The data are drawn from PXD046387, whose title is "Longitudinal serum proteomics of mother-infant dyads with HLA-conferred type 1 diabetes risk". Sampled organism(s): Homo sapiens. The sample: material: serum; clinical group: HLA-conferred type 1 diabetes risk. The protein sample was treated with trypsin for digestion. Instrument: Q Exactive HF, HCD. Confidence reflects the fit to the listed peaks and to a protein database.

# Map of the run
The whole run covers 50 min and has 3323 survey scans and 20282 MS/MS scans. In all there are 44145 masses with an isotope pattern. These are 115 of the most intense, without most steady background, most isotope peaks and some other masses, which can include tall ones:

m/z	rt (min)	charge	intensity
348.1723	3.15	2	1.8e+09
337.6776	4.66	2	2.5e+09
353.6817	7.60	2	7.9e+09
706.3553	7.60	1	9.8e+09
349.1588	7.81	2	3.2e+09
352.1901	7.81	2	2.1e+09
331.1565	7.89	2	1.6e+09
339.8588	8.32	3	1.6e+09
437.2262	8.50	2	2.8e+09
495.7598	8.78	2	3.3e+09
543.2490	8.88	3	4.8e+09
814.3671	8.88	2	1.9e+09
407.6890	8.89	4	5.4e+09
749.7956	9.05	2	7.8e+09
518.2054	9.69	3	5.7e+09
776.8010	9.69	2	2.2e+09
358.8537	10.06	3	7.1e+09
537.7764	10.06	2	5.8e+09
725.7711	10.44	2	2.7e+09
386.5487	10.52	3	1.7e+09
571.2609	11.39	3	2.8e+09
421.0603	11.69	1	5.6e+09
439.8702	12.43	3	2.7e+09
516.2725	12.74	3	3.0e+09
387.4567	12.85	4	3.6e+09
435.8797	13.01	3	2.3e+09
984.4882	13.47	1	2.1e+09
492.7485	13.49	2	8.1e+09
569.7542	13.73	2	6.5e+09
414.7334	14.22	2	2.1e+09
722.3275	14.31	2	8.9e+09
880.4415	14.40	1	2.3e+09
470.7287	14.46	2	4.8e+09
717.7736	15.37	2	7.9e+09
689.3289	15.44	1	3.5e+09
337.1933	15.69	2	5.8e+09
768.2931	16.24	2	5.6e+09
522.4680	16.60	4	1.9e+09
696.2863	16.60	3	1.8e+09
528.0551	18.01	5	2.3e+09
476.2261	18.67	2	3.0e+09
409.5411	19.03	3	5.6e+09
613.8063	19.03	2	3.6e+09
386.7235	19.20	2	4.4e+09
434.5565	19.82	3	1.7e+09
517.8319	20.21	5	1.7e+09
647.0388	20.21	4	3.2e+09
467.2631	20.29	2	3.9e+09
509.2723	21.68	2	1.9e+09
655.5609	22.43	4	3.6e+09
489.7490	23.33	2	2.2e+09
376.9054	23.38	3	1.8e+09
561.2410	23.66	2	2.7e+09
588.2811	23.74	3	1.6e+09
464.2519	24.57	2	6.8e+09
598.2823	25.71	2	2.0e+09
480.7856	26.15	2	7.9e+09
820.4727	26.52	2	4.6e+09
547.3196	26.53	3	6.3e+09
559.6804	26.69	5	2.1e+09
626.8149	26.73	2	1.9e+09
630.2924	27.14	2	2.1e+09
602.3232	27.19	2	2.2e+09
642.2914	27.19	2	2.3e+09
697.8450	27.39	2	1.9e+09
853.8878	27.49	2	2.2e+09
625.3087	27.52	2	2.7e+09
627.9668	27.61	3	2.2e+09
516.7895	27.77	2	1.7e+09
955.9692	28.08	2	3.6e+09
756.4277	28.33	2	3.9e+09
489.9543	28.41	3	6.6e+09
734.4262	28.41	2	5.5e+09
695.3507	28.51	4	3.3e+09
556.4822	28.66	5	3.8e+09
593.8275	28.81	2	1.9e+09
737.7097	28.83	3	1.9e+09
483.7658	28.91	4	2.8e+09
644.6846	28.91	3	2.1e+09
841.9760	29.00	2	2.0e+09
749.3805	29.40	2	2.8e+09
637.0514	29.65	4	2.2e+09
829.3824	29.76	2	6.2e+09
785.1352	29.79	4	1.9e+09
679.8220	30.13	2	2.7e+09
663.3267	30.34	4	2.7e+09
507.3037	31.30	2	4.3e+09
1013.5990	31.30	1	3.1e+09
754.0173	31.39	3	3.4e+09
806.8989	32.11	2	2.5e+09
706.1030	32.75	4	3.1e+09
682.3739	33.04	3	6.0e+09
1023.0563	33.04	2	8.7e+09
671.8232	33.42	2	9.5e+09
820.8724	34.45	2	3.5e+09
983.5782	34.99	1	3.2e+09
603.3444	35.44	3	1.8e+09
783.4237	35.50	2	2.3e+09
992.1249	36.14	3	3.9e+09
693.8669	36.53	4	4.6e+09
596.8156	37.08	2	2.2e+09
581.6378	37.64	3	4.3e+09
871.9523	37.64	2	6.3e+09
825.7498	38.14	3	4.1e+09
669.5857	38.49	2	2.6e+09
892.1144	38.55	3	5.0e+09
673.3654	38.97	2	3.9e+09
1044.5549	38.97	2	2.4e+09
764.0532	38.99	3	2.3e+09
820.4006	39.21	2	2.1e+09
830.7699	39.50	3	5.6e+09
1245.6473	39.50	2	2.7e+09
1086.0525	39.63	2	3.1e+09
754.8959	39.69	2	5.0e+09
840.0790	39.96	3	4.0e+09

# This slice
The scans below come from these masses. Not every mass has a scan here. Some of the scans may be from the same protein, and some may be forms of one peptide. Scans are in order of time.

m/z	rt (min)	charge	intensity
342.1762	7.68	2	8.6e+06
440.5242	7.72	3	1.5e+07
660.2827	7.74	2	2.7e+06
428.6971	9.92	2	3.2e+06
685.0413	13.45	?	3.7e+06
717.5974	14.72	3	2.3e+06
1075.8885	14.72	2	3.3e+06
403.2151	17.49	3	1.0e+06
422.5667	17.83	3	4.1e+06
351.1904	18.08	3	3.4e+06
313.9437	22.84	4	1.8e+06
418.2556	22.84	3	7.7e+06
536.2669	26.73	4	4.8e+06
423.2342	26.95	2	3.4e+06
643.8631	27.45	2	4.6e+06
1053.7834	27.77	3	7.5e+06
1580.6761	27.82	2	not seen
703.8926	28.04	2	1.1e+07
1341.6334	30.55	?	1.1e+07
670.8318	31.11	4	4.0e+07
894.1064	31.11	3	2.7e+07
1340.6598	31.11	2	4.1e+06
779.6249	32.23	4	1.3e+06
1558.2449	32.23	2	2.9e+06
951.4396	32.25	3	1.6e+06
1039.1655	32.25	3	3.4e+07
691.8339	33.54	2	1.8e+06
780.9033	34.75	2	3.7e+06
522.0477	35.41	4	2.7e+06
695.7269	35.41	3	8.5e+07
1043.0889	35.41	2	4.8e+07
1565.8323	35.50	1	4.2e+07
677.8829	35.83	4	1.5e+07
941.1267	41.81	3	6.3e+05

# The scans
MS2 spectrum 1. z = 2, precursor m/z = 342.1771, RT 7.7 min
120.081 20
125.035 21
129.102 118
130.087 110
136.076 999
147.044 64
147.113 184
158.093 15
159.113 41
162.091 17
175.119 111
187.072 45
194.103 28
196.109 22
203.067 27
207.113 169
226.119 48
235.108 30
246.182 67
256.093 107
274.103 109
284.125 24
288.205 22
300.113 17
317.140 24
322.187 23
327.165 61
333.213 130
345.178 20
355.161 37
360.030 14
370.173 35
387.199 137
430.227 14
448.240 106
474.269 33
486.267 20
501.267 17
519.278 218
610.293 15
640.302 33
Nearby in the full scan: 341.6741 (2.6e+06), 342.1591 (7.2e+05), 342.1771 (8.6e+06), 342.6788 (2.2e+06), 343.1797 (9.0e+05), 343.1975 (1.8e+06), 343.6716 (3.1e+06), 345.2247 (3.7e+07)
Match: AS[Dehydrated]GVPDR
Assignment confidence: low
Peak assignments:
mz,ion
175.12,y1
387.20,y3
486.27,y4
158.09,y1-NH3
370.17,y3-NH3

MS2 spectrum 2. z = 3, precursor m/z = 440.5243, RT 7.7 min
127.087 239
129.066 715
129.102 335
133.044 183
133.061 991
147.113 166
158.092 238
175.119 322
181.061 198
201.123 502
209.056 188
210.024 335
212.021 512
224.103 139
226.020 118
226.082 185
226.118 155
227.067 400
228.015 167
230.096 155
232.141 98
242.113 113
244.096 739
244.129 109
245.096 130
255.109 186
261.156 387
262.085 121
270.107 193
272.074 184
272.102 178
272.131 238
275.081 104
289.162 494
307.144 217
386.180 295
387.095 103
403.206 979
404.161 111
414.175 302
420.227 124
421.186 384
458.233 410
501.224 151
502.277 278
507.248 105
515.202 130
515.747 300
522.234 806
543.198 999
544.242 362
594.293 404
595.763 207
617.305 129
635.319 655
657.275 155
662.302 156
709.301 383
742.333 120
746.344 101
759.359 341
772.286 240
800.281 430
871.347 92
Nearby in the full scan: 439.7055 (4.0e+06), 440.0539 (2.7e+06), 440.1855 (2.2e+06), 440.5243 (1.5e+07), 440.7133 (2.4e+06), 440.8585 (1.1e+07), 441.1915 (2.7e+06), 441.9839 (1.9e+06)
Match: EC[Carbamidomethyl]DRPC[Carbamidomethyl]VNGGR
Assignment confidence: high
Peak assignments:
mz,ion
175.12,y1
232.14,y2
289.16,y3
403.21,y4
502.28,y5
662.30,y6
759.36,y7
458.23,y8^2+
515.75,y9^2+
595.76,y10^2+
158.09,y1-NH3
386.18,y4-NH3
742.33,y7-NH3
387.10,b3-H2O
543.20,b4-H2O
272.10,b4-H2O^2+
800.28,b6-H2O
262.09,a2
133.04,immonium C(cam)

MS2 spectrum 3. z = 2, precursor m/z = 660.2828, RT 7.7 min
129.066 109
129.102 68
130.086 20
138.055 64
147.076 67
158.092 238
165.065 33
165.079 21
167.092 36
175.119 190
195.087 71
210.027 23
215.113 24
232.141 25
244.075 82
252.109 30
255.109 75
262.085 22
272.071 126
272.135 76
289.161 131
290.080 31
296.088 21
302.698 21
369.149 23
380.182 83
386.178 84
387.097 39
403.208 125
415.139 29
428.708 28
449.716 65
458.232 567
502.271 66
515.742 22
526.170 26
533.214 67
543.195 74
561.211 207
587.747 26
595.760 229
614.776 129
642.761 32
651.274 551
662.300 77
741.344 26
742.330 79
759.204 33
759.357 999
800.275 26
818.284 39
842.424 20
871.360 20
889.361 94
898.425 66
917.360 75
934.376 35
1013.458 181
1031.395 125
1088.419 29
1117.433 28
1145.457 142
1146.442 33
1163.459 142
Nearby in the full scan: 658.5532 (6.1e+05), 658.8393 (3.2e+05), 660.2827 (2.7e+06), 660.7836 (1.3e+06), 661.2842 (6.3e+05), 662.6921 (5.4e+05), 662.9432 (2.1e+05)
The same neutral mass as scan 2, in a different charge state and at about the same time. Recurring here: scan 2's y3, y4, y5, y6, y7, y8^2+, y9^2+ and y10^2+.
Match: EC[Carbamidomethyl]DRPC[Carbamidomethyl]VNGGR
Assignment confidence: high
Peak assignments:
mz,ion
175.12,y1
232.14,y2
289.16,y3
403.21,y4
502.27,y5
662.30,y6
759.36,y7
380.18,y7^2+
458.23,y8^2+
515.74,y9^2+
595.76,y10^2+
290.08,b2
561.21,b4
818.28,b6
917.36,b7
1031.40,b8
1088.42,b9
1145.46,b10
158.09,y1-NH3
215.11,y2-NH3
272.14,y3-NH3
386.18,y4-NH3
742.33,y7-NH3
898.43,y8-NH3
449.72,y8-NH3^2+
1013.46,y9-NH3
272.07,b2-H2O
387.10,b3-H2O
543.20,b4-H2O
800.28,b6-H2O
262.09,a2
533.21,a4
889.36,a7
651.27,precursor-H2O^2+

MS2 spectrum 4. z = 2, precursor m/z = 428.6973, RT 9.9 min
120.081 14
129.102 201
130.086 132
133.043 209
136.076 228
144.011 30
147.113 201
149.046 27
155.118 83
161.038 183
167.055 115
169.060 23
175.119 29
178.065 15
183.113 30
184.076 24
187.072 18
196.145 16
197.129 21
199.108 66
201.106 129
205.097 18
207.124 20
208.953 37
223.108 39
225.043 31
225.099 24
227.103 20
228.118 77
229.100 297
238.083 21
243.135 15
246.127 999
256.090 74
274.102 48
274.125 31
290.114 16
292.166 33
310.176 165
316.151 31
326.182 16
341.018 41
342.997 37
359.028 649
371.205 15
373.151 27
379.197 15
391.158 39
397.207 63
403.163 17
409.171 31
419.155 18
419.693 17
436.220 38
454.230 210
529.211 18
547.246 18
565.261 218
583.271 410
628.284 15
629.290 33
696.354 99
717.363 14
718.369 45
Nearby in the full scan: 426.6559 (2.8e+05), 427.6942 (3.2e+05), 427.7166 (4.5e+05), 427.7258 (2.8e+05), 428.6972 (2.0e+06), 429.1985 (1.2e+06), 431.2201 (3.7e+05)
Match: C[Carbamidomethyl]IEGSYK
Assignment confidence: high
Peak assignments:
mz,ion
147.11,y1
310.18,y2
397.21,y3
454.23,y4
583.27,y5
696.35,y6
274.13,b2
403.16,b3
129.10,y1-H2O
130.09,y1-NH3
292.17,y2-H2O
379.20,y3-H2O
436.22,y4-H2O
565.26,y5-H2O
529.21,b5-H2O
133.04,a1
246.13,a2
419.69,precursor-H2O^2+
169.06,internal-EG-H2O
187.07,internal-EG
243.14,internal-IE
256.09,internal-EGS-H2O
274.10,internal-EGS
136.08,immonium Y

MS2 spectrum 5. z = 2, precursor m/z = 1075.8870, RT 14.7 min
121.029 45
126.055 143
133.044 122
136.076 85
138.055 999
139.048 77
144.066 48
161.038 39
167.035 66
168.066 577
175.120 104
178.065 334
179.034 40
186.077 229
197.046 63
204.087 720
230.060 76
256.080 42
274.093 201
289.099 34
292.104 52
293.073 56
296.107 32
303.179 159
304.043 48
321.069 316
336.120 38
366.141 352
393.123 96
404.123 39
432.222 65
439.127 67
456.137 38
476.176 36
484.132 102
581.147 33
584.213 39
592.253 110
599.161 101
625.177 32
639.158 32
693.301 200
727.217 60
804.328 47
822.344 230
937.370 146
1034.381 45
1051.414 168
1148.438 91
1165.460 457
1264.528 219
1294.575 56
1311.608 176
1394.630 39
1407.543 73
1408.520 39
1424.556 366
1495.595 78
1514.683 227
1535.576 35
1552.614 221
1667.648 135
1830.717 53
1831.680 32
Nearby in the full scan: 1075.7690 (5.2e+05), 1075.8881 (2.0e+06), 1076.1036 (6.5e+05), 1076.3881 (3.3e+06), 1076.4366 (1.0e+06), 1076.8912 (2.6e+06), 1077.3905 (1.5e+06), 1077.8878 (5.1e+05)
Match: C[Carbamidomethyl]C[Carbamidomethyl]YDGAC[Carbamidomethyl]VNNDETC[Carbamidomethyl]EQR
Assignment confidence: high
Peak assignments:
mz,ion
175.12,y1
303.18,y2
432.22,y3
592.25,y4
693.30,y5
822.34,y6
937.37,y7
1051.41,y8
1165.46,y9
1264.53,y10
1424.56,y11
1495.60,y12
1552.61,y13
1667.65,y14
1830.72,y15
321.07,b2
484.13,b3
599.16,b4
727.22,b6
804.33,y6-H2O
1034.38,y8-NH3
1148.44,y9-NH3
1407.54,y11-NH3
581.15,b4-H2O
133.04,a1
293.07,a2
456.14,a3
289.10,internal-GAC[Carbamidomethyl]
336.12,internal-YDG
404.12,internal-DGAC[Carbamidomethyl]
439.13,internal-C[Carbamidomethyl]YD
136.08,immonium Y

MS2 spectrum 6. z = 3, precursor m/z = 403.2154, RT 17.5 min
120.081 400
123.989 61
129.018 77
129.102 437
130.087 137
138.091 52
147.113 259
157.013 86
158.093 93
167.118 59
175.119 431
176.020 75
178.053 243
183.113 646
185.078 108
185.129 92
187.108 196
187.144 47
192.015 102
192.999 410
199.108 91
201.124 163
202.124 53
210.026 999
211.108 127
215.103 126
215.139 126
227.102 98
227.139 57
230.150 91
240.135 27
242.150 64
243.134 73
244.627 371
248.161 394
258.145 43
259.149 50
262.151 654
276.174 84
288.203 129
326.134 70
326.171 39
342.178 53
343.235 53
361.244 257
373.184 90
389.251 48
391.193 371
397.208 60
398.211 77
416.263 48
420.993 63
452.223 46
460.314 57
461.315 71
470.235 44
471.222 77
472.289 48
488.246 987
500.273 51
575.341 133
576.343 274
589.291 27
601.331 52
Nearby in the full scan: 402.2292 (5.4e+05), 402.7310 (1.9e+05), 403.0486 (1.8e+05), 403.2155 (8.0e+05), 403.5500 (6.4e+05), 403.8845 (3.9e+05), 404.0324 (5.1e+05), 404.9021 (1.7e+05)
Match: FKIETTPESR
Assignment confidence: high
Peak assignments:
mz,ion
175.12,y1
262.15,y2
391.19,y3
488.25,y4
244.63,y4^2+
589.29,y5
276.17,b2
389.25,b3
158.09,y1-NH3
373.18,y3-H2O
470.24,y4-H2O
471.22,y4-NH3
259.15,b2-NH3
601.33,b5-H2O
397.21,precursor-H2O^3+
120.08,immonium F

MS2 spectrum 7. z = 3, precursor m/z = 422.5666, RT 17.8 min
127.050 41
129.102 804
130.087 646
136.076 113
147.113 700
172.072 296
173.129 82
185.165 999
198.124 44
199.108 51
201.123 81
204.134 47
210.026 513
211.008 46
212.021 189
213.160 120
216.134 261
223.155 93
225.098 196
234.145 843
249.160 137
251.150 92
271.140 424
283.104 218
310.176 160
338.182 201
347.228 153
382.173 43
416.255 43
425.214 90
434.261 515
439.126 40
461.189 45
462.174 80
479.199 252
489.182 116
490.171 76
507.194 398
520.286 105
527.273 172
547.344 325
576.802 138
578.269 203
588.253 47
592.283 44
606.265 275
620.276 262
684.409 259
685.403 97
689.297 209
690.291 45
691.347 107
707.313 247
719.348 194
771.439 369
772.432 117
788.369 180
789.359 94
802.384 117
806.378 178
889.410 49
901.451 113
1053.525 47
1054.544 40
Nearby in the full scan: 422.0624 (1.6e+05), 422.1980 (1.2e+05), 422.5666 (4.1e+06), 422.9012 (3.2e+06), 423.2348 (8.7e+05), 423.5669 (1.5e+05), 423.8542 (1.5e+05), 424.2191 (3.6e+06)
Match: LVN[Ammonia-loss]GQSHISLSK
Assignment confidence: low
Next best: LVNGQ[Ammonia-loss]SHISLSK (very low)
Peak assignments (first sequence):
mz,ion
147.11,y1
234.15,y2
347.23,y3
434.26,y4
547.34,y5
684.41,y6
771.44,y7
1053.53,y10
527.27,y10^2+
576.80,y11^2+
213.16,b2
310.18,b3
719.35,b7
129.10,y1-H2O
130.09,y1-NH3
216.13,y2-H2O
416.26,y4-H2O
901.45,b9-H2O
185.17,a2
173.13,internal-IS-CO
201.12,internal-IS
223.16,internal-HI-CO
225.10,internal-SH
251.15,internal-HI
283.10,internal-N[Ammonia-loss]GQ
338.18,internal-SHI
382.17,internal-VN[Ammonia-loss]GQ
425.21,internal-SHIS

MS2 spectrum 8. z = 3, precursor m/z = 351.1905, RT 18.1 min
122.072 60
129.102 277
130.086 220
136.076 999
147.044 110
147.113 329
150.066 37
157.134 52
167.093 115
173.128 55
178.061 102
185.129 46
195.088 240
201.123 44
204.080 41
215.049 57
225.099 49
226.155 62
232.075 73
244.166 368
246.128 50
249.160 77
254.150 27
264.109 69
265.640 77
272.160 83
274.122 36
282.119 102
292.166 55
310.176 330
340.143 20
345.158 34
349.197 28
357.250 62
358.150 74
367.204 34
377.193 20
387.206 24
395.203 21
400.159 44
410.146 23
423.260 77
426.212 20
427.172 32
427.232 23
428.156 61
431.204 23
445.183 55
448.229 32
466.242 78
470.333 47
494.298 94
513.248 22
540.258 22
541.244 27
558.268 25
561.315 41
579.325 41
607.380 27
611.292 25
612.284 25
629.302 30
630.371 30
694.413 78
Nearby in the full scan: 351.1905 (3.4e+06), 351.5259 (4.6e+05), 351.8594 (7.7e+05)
Match: YGHSLALYK
Assignment confidence: high
Peak assignments:
mz,ion
147.11,y1
310.18,y2
423.26,y3
494.30,y4
607.38,y5
694.41,y6
358.15,b3
445.18,b4
558.27,b5
629.30,b6
129.10,y1-H2O
130.09,y1-NH3
292.17,y2-H2O
340.14,b3-H2O
427.17,b4-H2O
540.26,b5-H2O
611.29,b6-H2O
157.13,internal-LA-CO
167.09,internal-GH-CO
173.13,internal-SL-CO
185.13,internal-LA
195.09,internal-GH
201.12,internal-SL
225.10,internal-HS
254.15,internal-SLA-H2O
264.11,internal-GHS-H2O
272.16,internal-SLA
282.12,internal-GHS
395.20,internal-GHSL
136.08,immonium Y

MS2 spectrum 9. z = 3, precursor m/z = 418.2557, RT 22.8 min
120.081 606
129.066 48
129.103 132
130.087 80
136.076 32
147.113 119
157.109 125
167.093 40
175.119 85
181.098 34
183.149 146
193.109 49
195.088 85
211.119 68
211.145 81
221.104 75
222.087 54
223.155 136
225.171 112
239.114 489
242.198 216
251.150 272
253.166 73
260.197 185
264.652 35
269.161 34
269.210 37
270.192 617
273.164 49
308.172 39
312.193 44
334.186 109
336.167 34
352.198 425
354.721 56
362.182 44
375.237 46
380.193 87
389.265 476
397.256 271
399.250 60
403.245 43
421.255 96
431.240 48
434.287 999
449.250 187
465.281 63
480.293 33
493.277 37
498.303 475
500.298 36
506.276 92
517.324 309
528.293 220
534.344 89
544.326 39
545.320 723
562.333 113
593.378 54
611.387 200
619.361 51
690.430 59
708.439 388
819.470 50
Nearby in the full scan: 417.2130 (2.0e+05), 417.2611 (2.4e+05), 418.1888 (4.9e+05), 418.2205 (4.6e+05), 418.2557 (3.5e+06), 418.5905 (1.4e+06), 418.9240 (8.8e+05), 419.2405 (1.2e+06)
Match: RLFQPLTHLK
Assignment confidence: high
Peak assignments:
mz,ion
147.11,y1
260.20,y2
397.26,y3
498.30,y4
611.39,y5
708.44,y6
354.72,y6^2+
270.19,b2
545.32,b4
273.16,b4^2+
129.10,y1-H2O
130.09,y1-NH3
480.29,y4-H2O
593.38,y5-H2O
690.43,y6-H2O
819.47,y7-NH3
253.17,b2-NH3
399.25,b3-H2O
528.29,b4-NH3
264.65,b4-NH3^2+
242.20,a2
389.27,a3
517.32,a4
183.15,internal-PL-CO
211.12,internal-TH-CO
211.15,internal-PL
221.10,internal-TH-H2O
223.16,internal-HL-CO
239.11,internal-TH
251.15,internal-HL
312.19,internal-PLT
334.19,internal-LTH-H2O
352.20,internal-LTH
449.25,internal-PLTH
465.28,internal-LTHL
562.33,internal-PLTHL
120.08,immonium F

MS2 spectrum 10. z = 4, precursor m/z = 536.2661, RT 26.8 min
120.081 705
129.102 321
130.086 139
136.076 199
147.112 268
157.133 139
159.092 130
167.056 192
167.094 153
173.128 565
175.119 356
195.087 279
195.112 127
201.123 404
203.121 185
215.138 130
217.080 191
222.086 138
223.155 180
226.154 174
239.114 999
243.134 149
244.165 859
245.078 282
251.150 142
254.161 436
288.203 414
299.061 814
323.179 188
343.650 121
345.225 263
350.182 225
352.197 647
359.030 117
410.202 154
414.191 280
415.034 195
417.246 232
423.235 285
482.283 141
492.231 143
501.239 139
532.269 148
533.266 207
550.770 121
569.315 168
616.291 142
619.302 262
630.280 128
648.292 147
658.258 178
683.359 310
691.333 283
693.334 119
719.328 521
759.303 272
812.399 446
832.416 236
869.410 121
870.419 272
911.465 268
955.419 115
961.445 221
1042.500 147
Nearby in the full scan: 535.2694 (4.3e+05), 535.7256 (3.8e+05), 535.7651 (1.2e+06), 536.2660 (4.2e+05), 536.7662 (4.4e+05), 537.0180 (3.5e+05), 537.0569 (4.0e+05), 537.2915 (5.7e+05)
Match: M[Oxidation]RPSTD[Dehydrated]TITVMVENSHGLR
Assignment confidence: low
Next best: M[Oxidation]RPST[Dehydrated]DTITVMVENSHGLR (very low); M[Oxidation]RPS[Dehydrated]TDTITVMVENSHGLR (very low); M[Oxidation]RPSTDT[Dehydrated]ITVMVENSHGLR (very low)
Peak assignments (first sequence):
mz,ion
175.12,y1
288.20,y2
345.23,y3
482.28,y4
569.32,y5
683.36,y6
812.40,y7
911.47,y8
1042.50,y9
343.65,b6^2+
501.24,b9^2+
550.77,b10^2+
616.29,b11^2+
492.23,b9-H2O^2+

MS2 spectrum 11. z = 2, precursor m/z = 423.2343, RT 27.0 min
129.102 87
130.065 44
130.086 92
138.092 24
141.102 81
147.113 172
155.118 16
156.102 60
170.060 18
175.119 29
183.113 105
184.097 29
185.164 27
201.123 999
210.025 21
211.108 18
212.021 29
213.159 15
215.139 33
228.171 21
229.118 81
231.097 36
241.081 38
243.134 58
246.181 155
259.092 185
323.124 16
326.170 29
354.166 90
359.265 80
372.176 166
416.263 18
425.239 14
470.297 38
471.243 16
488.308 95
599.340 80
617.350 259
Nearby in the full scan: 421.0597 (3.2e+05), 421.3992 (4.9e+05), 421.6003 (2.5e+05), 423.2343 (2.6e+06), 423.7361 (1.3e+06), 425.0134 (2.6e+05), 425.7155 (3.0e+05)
Match: DLEELVK
Assignment confidence: high
Peak assignments:
mz,ion
147.11,y1
246.18,y2
359.27,y3
488.31,y4
617.35,y5
229.12,b2
129.10,y1-H2O
130.09,y1-NH3
228.17,y2-H2O
470.30,y4-H2O
599.34,y5-H2O
211.11,b2-H2O
201.12,a2
185.16,internal-LV-CO
213.16,internal-LV
215.14,internal-LE-CO
231.10,internal-EE-CO
241.08,internal-EE-H2O
243.13,internal-LE
259.09,internal-EE
354.17,internal-LEE-H2O
372.18,internal-LEE
471.24,internal-EELV

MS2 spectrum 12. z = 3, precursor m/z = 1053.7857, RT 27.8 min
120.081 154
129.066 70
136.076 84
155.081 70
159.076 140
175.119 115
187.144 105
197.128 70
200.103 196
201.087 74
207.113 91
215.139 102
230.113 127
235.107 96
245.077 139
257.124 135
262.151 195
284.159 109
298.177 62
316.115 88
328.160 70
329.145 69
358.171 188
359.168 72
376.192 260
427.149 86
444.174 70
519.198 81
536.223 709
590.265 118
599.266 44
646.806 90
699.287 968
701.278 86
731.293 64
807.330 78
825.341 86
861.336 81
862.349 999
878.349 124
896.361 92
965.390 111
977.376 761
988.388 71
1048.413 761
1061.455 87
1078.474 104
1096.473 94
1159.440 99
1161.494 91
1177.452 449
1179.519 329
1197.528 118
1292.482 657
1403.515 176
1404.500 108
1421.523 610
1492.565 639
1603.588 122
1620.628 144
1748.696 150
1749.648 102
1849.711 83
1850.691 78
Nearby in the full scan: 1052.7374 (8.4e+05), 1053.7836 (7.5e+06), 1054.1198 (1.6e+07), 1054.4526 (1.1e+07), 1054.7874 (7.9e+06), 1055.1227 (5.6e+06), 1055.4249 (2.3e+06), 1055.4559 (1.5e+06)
Match: FSGSSSGNTASLTITGAQAEDEADYYC[Carbamidomethyl]NSR
Assignment confidence: high
Peak assignments:
mz,ion
175.12,y1
262.15,y2
376.19,y3
536.22,y4
699.29,y5
862.35,y6
977.38,y7
1048.41,y8
1177.45,y9
1292.48,y10
1421.52,y11
1492.57,y12
1620.63,y13
1748.70,y15
1849.71,y16
235.11,b2
825.34,b9
896.36,b10
1096.47,b12
1197.53,b13
359.17,y3-NH3
519.20,y4-NH3
1159.44,y9-H2O
1403.52,y11-H2O
1404.50,y11-NH3
1603.59,y13-NH3
807.33,b9-H2O
878.35,b10-H2O
965.39,b11-H2O
1078.47,b12-H2O
1179.52,b13-H2O
207.11,a2
129.07,internal-GA
159.08,internal-AS
187.14,internal-LT-CO
197.13,internal-LT-H2O
200.10,internal-AQ
201.09,internal-AE
215.14,internal-LT
230.11,internal-TGA
245.08,internal-ED
257.12,internal-GAQ
316.12,internal-AED
328.16,internal-GAQA
329.15,internal-QAE
358.17,internal-TGAQ
444.17,internal-QAED
120.08,immonium F
136.08,immonium Y

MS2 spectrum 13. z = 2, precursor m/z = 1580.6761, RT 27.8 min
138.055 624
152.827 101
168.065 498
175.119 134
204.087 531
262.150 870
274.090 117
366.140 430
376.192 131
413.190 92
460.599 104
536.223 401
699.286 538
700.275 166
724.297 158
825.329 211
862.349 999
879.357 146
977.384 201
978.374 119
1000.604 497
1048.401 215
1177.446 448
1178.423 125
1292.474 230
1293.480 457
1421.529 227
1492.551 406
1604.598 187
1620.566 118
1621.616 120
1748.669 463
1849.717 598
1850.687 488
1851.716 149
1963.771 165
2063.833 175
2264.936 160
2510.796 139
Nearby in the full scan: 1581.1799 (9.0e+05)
Match: FSGSSSGNTASLTITGAQAEDEADYYC[Carbamidomethyl]NSR picked at isotope +1
Assignment confidence: high
Peak assignments:
mz,ion
175.12,y1
262.15,y2
376.19,y3
536.22,y4
699.29,y5
862.35,y6
977.38,y7
1048.40,y8
1177.45,y9
1292.47,y10
1421.53,y11
1492.55,y12
1748.67,y15
1849.72,y16
2063.83,y18
724.30,b8
825.33,b9
879.36,b10-NH3
1293.48,y10 isotope

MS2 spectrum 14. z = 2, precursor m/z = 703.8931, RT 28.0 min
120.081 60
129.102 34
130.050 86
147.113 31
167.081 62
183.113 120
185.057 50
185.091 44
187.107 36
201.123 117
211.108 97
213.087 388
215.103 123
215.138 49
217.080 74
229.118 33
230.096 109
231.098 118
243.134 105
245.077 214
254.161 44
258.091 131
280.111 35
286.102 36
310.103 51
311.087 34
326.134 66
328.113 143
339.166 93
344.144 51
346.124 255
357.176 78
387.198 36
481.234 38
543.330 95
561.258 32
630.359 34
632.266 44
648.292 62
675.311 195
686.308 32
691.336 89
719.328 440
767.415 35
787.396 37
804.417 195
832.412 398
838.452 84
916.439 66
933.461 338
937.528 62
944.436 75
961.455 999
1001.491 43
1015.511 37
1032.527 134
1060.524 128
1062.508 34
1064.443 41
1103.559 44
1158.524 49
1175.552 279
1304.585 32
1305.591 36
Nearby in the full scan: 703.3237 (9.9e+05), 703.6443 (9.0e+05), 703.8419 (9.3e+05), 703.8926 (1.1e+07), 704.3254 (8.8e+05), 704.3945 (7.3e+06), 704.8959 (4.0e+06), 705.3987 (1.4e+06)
Match: EVQLVAHSPWLK
Assignment confidence: fairly high
Peak assignments:
mz,ion
147.11,y1
543.33,y4
630.36,y5
767.42,y6
838.45,y7
937.53,y8
229.12,b2
357.18,b3
129.10,y1-H2O
211.11,b2-H2O
339.17,b3-H2O
201.12,a2

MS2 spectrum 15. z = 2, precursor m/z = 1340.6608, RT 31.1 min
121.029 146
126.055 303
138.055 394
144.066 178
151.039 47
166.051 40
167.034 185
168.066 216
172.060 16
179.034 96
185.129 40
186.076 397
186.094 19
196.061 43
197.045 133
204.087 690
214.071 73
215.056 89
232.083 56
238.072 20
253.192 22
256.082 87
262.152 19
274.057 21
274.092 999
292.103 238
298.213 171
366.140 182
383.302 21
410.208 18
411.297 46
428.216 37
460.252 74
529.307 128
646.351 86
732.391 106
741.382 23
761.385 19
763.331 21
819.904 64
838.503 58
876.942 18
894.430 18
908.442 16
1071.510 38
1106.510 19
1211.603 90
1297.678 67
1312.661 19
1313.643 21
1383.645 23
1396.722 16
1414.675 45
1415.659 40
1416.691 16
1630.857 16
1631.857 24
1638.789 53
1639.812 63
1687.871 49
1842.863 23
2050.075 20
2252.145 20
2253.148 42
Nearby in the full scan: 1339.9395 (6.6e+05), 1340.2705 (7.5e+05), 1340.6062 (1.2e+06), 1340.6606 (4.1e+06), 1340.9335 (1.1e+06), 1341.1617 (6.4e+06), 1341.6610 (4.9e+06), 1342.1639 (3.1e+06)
Match: YVSHFETEGPHVLLYFDSVPTSR
Assignment confidence: fairly high
Peak assignments:
mz,ion
262.15,y2
460.25,y4
646.35,y6
761.39,y7
908.44,y8
1071.51,y9
1297.68,y11
1396.72,y12
1630.86,y14
1687.87,y15
763.33,b6
1383.65,b12
1631.86,y14 isotope

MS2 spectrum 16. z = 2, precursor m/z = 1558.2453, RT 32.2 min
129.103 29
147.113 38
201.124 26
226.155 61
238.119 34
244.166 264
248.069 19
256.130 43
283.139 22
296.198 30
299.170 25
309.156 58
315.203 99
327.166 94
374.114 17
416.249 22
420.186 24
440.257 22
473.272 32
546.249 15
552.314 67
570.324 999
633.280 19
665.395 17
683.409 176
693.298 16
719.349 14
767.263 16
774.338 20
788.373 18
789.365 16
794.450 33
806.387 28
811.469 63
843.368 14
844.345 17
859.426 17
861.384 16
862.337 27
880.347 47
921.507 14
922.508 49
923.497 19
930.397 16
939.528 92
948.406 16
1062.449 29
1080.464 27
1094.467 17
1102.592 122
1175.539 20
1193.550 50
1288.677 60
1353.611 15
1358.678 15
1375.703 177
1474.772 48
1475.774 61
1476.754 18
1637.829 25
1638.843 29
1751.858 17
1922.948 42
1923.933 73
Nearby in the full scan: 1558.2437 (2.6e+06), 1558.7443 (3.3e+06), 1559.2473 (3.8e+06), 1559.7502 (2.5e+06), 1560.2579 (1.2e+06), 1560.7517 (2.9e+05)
Match: VTISC[Carbamidomethyl]SGSSSNIGNNYVSWYQQLPGTAPK
Assignment confidence: high
Peak assignments:
mz,ion
147.11,y1
244.17,y2
315.20,y3
416.25,y4
473.27,y5
570.32,y6
683.41,y7
811.47,y8
939.53,y9
1102.59,y10
1288.68,y11
1375.70,y12
1474.77,y13
1637.83,y14
1922.95,y17
201.12,b2
1080.46,b11
1193.55,b12
129.10,y1-H2O
226.16,y2-H2O
552.31,y6-H2O
665.40,y7-H2O
794.45,y8-NH3
922.51,y9-NH3
1358.68,y12-NH3
296.20,b3-H2O
774.34,b8-H2O
861.38,b9-H2O
948.41,b10-H2O
1062.45,b11-H2O
1175.54,b12-H2O
238.12,internal-PGT-H2O
248.07,internal-SC[Carbamidomethyl]
256.13,internal-PGT
327.17,internal-PGTA
420.19,internal-YQQ
1475.77,y13 isotope
1638.84,y14 isotope

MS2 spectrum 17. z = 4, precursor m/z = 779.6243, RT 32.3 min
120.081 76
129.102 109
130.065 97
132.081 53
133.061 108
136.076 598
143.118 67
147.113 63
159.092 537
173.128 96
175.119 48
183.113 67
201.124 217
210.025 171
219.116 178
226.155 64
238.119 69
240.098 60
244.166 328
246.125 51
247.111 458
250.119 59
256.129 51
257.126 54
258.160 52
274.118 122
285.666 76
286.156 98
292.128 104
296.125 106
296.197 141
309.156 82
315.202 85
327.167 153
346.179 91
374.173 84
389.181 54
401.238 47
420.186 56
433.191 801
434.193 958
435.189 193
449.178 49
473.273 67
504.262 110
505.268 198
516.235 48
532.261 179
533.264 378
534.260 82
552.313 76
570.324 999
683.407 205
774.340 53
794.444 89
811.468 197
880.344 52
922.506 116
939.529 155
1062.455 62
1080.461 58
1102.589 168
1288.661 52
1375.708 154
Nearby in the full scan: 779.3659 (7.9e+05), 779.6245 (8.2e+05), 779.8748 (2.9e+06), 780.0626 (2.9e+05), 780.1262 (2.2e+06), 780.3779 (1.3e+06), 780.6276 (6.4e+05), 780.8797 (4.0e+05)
Same neutral mass as scan 16, at another charge and at about the same time. Recurring here: scan 16's y5, y6, y7, y8, y9, y10, y11 and y12.
Match: VTISC[Carbamidomethyl]SGSSSNIGNNYVSWYQQLPGTAPK
Assignment confidence: high
Peak assignments:
mz,ion
147.11,y1
244.17,y2
315.20,y3
473.27,y5
570.32,y6
285.67,y6^2+
683.41,y7
811.47,y8
939.53,y9
1102.59,y10
1288.66,y11
1375.71,y12
201.12,b2
401.24,b4
1080.46,b11
129.10,y1-H2O
226.16,y2-H2O
552.31,y6-H2O
794.44,y8-NH3
922.51,y9-NH3
183.11,b2-H2O
296.20,b3-H2O
774.34,b8-H2O
1062.46,b11-H2O
173.13,a2
238.12,internal-PGT-H2O
246.13,internal-SW-CO
256.13,internal-PGT
257.13,internal-QQ
274.12,internal-SW
292.13,internal-YQ
327.17,internal-PGTA
420.19,internal-YQQ
449.18,internal-GNNY
136.08,immonium Y
159.09,immonium W

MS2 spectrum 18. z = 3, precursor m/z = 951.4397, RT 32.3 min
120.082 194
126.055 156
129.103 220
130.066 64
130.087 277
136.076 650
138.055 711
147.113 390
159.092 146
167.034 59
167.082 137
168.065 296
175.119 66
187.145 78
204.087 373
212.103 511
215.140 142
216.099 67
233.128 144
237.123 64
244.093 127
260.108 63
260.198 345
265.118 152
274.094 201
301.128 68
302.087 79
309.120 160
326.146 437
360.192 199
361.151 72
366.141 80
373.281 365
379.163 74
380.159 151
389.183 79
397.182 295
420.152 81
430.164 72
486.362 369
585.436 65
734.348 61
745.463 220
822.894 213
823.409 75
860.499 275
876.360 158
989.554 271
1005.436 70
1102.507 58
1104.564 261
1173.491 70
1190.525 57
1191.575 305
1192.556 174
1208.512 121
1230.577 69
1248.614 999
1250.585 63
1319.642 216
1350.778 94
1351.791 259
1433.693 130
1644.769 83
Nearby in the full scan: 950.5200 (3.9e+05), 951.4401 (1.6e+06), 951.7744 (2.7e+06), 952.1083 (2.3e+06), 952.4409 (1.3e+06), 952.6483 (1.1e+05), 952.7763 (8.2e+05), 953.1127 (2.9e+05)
Match: LTYTNWNEGEPNNAGSDEDC[Carbamidomethyl]VLLLK
Assignment confidence: high
Peak assignments:
mz,ion
147.11,y1
260.20,y2
373.28,y3
187.15,y3^2+
486.36,y4
585.44,y5
745.46,y6
860.50,y7
1104.56,y9
1191.58,y10
1248.61,y11
1319.64,y12
1433.69,y13
1644.77,y15
822.89,y15^2+
215.14,b2
1208.51,b10
129.10,y1-H2O
130.09,y1-NH3
360.19,b3-H2O
1005.44,b8-NH3
1190.53,b10-H2O
212.10,internal-PN
216.10,internal-TN
237.12,internal-TY-CO
244.09,internal-NE
260.11,internal-C[Carbamidomethyl]V
265.12,internal-TY
301.13,internal-NW
326.15,internal-PNN
361.15,internal-YTN-H2O
379.16,internal-YTN
397.18,internal-PNNA
136.08,immonium Y
159.09,immonium W

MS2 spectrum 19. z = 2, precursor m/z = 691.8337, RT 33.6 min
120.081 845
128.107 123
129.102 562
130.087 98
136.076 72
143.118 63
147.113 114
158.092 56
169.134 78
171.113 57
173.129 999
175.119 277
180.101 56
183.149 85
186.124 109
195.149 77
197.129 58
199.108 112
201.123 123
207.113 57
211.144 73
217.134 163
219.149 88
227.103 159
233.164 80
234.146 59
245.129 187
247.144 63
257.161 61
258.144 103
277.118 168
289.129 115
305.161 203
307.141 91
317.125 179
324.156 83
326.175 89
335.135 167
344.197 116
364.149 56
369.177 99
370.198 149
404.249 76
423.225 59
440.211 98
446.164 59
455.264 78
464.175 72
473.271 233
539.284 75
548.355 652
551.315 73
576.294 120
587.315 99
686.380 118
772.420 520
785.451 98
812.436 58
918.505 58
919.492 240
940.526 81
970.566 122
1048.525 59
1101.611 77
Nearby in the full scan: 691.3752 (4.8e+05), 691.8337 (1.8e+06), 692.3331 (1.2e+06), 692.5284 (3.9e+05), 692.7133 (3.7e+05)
Match: [Carbamyl]-GSFEFPVGDAVSK
Assignment confidence: medium
Peak assignments:
mz,ion
147.11,y1
234.15,y2
404.25,y4
576.29,y6
772.42,y8
919.49,y9
1048.53,y10
335.14,b3
464.18,b4
129.10,y1-H2O
130.09,y1-NH3
317.13,b3-H2O
446.16,b4-H2O
307.14,a3
258.14,internal-AVS
344.20,internal-FPV
364.15,internal-SFE
369.18,internal-PVGD
440.21,internal-PVGDA
539.28,internal-PVGDAV
120.08,immonium F

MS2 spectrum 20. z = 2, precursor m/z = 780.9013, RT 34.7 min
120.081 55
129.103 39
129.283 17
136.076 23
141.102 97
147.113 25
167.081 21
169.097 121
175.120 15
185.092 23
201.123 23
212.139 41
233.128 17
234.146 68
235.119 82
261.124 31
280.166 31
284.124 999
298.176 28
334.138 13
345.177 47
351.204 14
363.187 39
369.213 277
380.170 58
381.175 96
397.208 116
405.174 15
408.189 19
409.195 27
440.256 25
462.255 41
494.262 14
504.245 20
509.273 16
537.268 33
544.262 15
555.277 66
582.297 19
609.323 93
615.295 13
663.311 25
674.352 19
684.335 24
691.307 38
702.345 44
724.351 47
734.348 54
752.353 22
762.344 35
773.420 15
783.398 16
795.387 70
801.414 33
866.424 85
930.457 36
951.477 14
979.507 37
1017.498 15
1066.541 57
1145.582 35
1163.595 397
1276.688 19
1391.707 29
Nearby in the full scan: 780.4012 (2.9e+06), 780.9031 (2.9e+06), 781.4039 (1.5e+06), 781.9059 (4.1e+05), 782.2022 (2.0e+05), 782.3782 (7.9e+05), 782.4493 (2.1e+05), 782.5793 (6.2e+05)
Match: APDLMQIM[Oxidation]EAVLGR picked at isotope +1
Assignment confidence: very low
Peak assignments:
mz,ion
175.12,y1
1163.60,y10
582.30,y10^2+
1276.69,y11
1391.71,y12
169.10,b2
284.12,b3
397.21,b4
1145.58,y10-H2O
141.10,a2
369.21,a4

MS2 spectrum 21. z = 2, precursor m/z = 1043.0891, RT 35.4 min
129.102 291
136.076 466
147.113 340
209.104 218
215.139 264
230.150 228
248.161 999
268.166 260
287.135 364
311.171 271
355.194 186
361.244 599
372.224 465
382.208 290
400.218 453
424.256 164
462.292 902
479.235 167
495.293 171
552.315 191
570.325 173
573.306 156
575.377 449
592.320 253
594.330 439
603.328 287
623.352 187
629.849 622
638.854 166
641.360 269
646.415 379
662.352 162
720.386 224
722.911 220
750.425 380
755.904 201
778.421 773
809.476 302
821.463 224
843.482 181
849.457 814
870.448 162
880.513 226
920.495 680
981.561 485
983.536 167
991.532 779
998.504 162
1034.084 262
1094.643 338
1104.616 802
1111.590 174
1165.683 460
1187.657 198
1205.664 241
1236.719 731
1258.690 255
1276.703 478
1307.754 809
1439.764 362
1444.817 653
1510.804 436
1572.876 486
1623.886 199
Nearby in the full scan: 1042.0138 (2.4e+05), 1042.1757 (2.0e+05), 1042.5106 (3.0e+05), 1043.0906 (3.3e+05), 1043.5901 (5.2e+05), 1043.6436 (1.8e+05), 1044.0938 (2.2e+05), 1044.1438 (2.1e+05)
Match: ASAGLLGAHAAAITAYALTLTK
Assignment confidence: high
Peak assignments:
mz,ion
147.11,y1
248.16,y2
361.24,y3
462.29,y4
575.38,y5
646.42,y6
809.48,y7
880.51,y8
981.56,y9
1094.64,y10
1165.68,y11
1236.72,y12
1307.75,y13
1444.82,y14
722.91,y14^2+
1572.88,y16
843.48,y17^2+
287.14,b4
400.22,b5
570.33,b7
641.36,b8
778.42,b9
849.46,b10
920.50,b11
991.53,b12
1104.62,b13
1205.66,b14
1276.70,b15
638.85,b15^2+
1439.76,b16
720.39,b16^2+
1510.80,b17
755.90,b17^2+
1623.89,b18
129.10,y1-H2O
230.15,y2-H2O
382.21,b5-H2O
495.29,b6-H2O
552.32,b7-H2O
623.35,b8-H2O
1187.66,b14-H2O
594.33,b14-H2O^2+
1258.69,b15-H2O
629.85,b15-H2O^2+
372.22,a5
750.43,a9
821.46,a10
1034.08,precursor-H2O^2+
209.10,internal-AH
215.14,internal-IT
136.08,immonium Y

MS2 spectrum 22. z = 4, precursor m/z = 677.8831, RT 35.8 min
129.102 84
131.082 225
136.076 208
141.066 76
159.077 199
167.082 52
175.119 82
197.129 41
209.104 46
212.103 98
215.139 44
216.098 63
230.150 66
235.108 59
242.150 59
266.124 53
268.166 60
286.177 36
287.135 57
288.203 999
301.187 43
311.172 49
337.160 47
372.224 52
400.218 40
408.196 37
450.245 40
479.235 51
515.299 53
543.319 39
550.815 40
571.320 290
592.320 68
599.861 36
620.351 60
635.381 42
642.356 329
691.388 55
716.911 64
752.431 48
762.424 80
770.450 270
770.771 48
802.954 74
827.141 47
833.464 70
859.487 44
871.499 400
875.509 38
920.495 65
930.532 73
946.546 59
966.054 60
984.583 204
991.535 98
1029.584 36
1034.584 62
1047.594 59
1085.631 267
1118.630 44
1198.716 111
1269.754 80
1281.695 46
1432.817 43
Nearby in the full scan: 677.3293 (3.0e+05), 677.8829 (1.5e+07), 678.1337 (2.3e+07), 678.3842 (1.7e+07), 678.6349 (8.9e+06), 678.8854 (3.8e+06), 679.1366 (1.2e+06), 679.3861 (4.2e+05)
Compared with scan 21, this peptide measures about 623.34 Da heavier. Recurring here: scan 21's b4, b5, b11 and b12. Shifted by that mass: scan 21's y1 to 770.45 (y7 here), y2 to 871.50 (y8 here), y3 to 984.58 (y9 here), y4 to 1085.63 (y10 here), y5 to 1198.72 (y11 here).
Match: ASAGLLGAHAAAITAYALTLTKAPADLR
Assignment confidence: high
Peak assignments:
mz,ion
175.12,y1
288.20,y2
571.32,y5
642.36,y6
770.45,y7
871.50,y8
984.58,y9
1085.63,y10
543.32,y10^2+
1198.72,y11
599.86,y11^2+
1269.75,y12
635.38,y12^2+
1432.82,y13
716.91,y13^2+
752.43,y14^2+
802.95,y15^2+
930.53,y18^2+
966.05,y19^2+
1034.58,y20^2+
827.14,y25^3+
159.08,b2
287.14,b4
400.22,b5
920.50,b11
991.54,b12
141.07,b2-H2O
212.10,b3-H2O
131.08,a2
372.22,a5
197.13,internal-IT-H2O
209.10,internal-AH
215.14,internal-IT
216.10,internal-SAG
230.15,internal-TK
235.11,internal-AY
242.15,internal-AGL
266.12,internal-GAH
268.17,internal-AIT-H2O
286.18,internal-AIT
301.19,internal-TKA
337.16,internal-GAHA
136.08,immonium Y

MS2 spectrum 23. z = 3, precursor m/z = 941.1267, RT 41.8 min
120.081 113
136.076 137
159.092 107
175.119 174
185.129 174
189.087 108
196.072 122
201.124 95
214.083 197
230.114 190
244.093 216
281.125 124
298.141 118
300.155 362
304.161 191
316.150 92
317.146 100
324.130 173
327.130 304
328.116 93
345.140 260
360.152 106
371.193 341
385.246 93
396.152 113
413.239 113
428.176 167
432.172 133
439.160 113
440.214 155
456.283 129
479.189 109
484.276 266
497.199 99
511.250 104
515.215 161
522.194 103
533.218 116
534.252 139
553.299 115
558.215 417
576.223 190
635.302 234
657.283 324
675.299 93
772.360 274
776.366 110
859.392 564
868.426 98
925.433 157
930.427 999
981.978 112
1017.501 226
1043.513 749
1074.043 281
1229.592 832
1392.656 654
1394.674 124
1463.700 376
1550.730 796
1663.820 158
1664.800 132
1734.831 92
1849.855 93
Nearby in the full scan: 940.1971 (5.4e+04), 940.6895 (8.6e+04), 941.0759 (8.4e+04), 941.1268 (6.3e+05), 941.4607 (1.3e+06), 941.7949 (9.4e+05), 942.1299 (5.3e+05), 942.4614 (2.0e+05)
Match: no reliable match

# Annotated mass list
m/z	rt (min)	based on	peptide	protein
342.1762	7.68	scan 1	AS[Dehydrated]GVPDR (only a guess)	IGKV2D-28 (or a close relative), if the peptide is right
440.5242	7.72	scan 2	EC[Carbamidomethyl]DRPC[Carbamidomethyl]VNGGR	ATRN
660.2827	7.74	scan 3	EC[Carbamidomethyl]DRPC[Carbamidomethyl]VNGGR	ATRN
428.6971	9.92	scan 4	C[Carbamidomethyl]IEGSYK	ATRN
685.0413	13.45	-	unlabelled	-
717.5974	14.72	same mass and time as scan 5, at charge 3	C[Carbamidomethyl]C[Carbamidomethyl]YDGAC[Carbamidomethyl]VNNDETC[Carbamidomethyl]EQR	C5
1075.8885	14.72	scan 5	C[Carbamidomethyl]C[Carbamidomethyl]YDGAC[Carbamidomethyl]VNNDETC[Carbamidomethyl]EQR	C5
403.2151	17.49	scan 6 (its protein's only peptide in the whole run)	FKIETTPESR	VCAM1 (rests on one peptide)
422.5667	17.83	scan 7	LVN[Ammonia-loss]GQSHISLSK (uncertain)	C4B (or a close relative), if the peptide is right
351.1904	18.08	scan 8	YGHSLALYK	ATRN
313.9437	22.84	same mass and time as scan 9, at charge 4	RLFQPLTHLK	CPN2
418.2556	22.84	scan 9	RLFQPLTHLK	CPN2
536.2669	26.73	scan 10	M[Oxidation]RPSTD[Dehydrated]TITVMVENSHGLR (only a guess)	C4B (or a close relative), if the peptide is right
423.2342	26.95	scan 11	DLEELVK	CPN2 (or a close relative)
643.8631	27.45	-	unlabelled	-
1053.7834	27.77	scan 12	FSGSSSGNTASLTITGAQAEDEADYYC[Carbamidomethyl]NSR	IGLV3-19
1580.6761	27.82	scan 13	FSGSSSGNTASLTITGAQAEDEADYYC[Carbamidomethyl]NSR picked at isotope +1	IGLV3-19
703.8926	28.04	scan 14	EVQLVAHSPWLK	C4B (or a close relative)
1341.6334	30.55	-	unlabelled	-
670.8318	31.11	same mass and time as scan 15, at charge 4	YVSHFETEGPHVLLYFDSVPTSR	C4B (or a close relative)
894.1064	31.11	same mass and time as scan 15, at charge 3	YVSHFETEGPHVLLYFDSVPTSR	C4B (or a close relative)
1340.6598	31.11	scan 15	YVSHFETEGPHVLLYFDSVPTSR	C4B (or a close relative)
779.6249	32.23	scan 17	VTISC[Carbamidomethyl]SGSSSNIGNNYVSWYQQLPGTAPK	IGLV1-51
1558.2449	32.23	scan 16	VTISC[Carbamidomethyl]SGSSSNIGNNYVSWYQQLPGTAPK	IGLV1-51
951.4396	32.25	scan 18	LTYTNWNEGEPNNAGSDEDC[Carbamidomethyl]VLLLK	MBL2
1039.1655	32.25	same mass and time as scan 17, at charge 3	VTISC[Carbamidomethyl]SGSSSNIGNNYVSWYQQLPGTAPK	IGLV1-51
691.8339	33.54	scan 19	[Carbamyl]-GSFEFPVGDAVSK (uncertain)	C4B (or a close relative), if the peptide is right
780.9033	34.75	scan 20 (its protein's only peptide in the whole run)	APDLMQIM[Oxidation]EAVLGR picked at isotope +1 (only a guess)	VILL, if the peptide is right (rests on one peptide)
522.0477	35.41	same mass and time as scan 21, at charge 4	ASAGLLGAHAAAITAYALTLTK	C4B (or a close relative)
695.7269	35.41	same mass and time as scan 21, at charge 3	ASAGLLGAHAAAITAYALTLTK	C4B (or a close relative)
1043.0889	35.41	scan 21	ASAGLLGAHAAAITAYALTLTK	C4B (or a close relative)
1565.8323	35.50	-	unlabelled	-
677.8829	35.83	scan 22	ASAGLLGAHAAAITAYALTLTKAPADLR	C4B
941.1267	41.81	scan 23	unlabelled	-

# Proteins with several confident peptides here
- Scans 2, 3, 4 and 8: 3 peptides of Attractin (ATRN, O75882). These scans cover residues 100-110, 393-401 and 1016-1022 of its 1429 residues.
- Scans 9 and 11: 2 peptides of Carboxypeptidase N subunit 2 (CPN2, P22792). These scans cover residues 163-172 and 335-341 of its 545 residues. 1 of the peptides could also come from a close relative.
- Scans 14, 15, 21 and 22: 4 peptides of Complement C4-B (C4B, P0C0L5). These scans cover residues 107-118, 1183-1210 and 1511-1533 of its 1744 residues. 3 of the peptides could also come from a close relative. Scans 7, 10 and 19 may belong here too.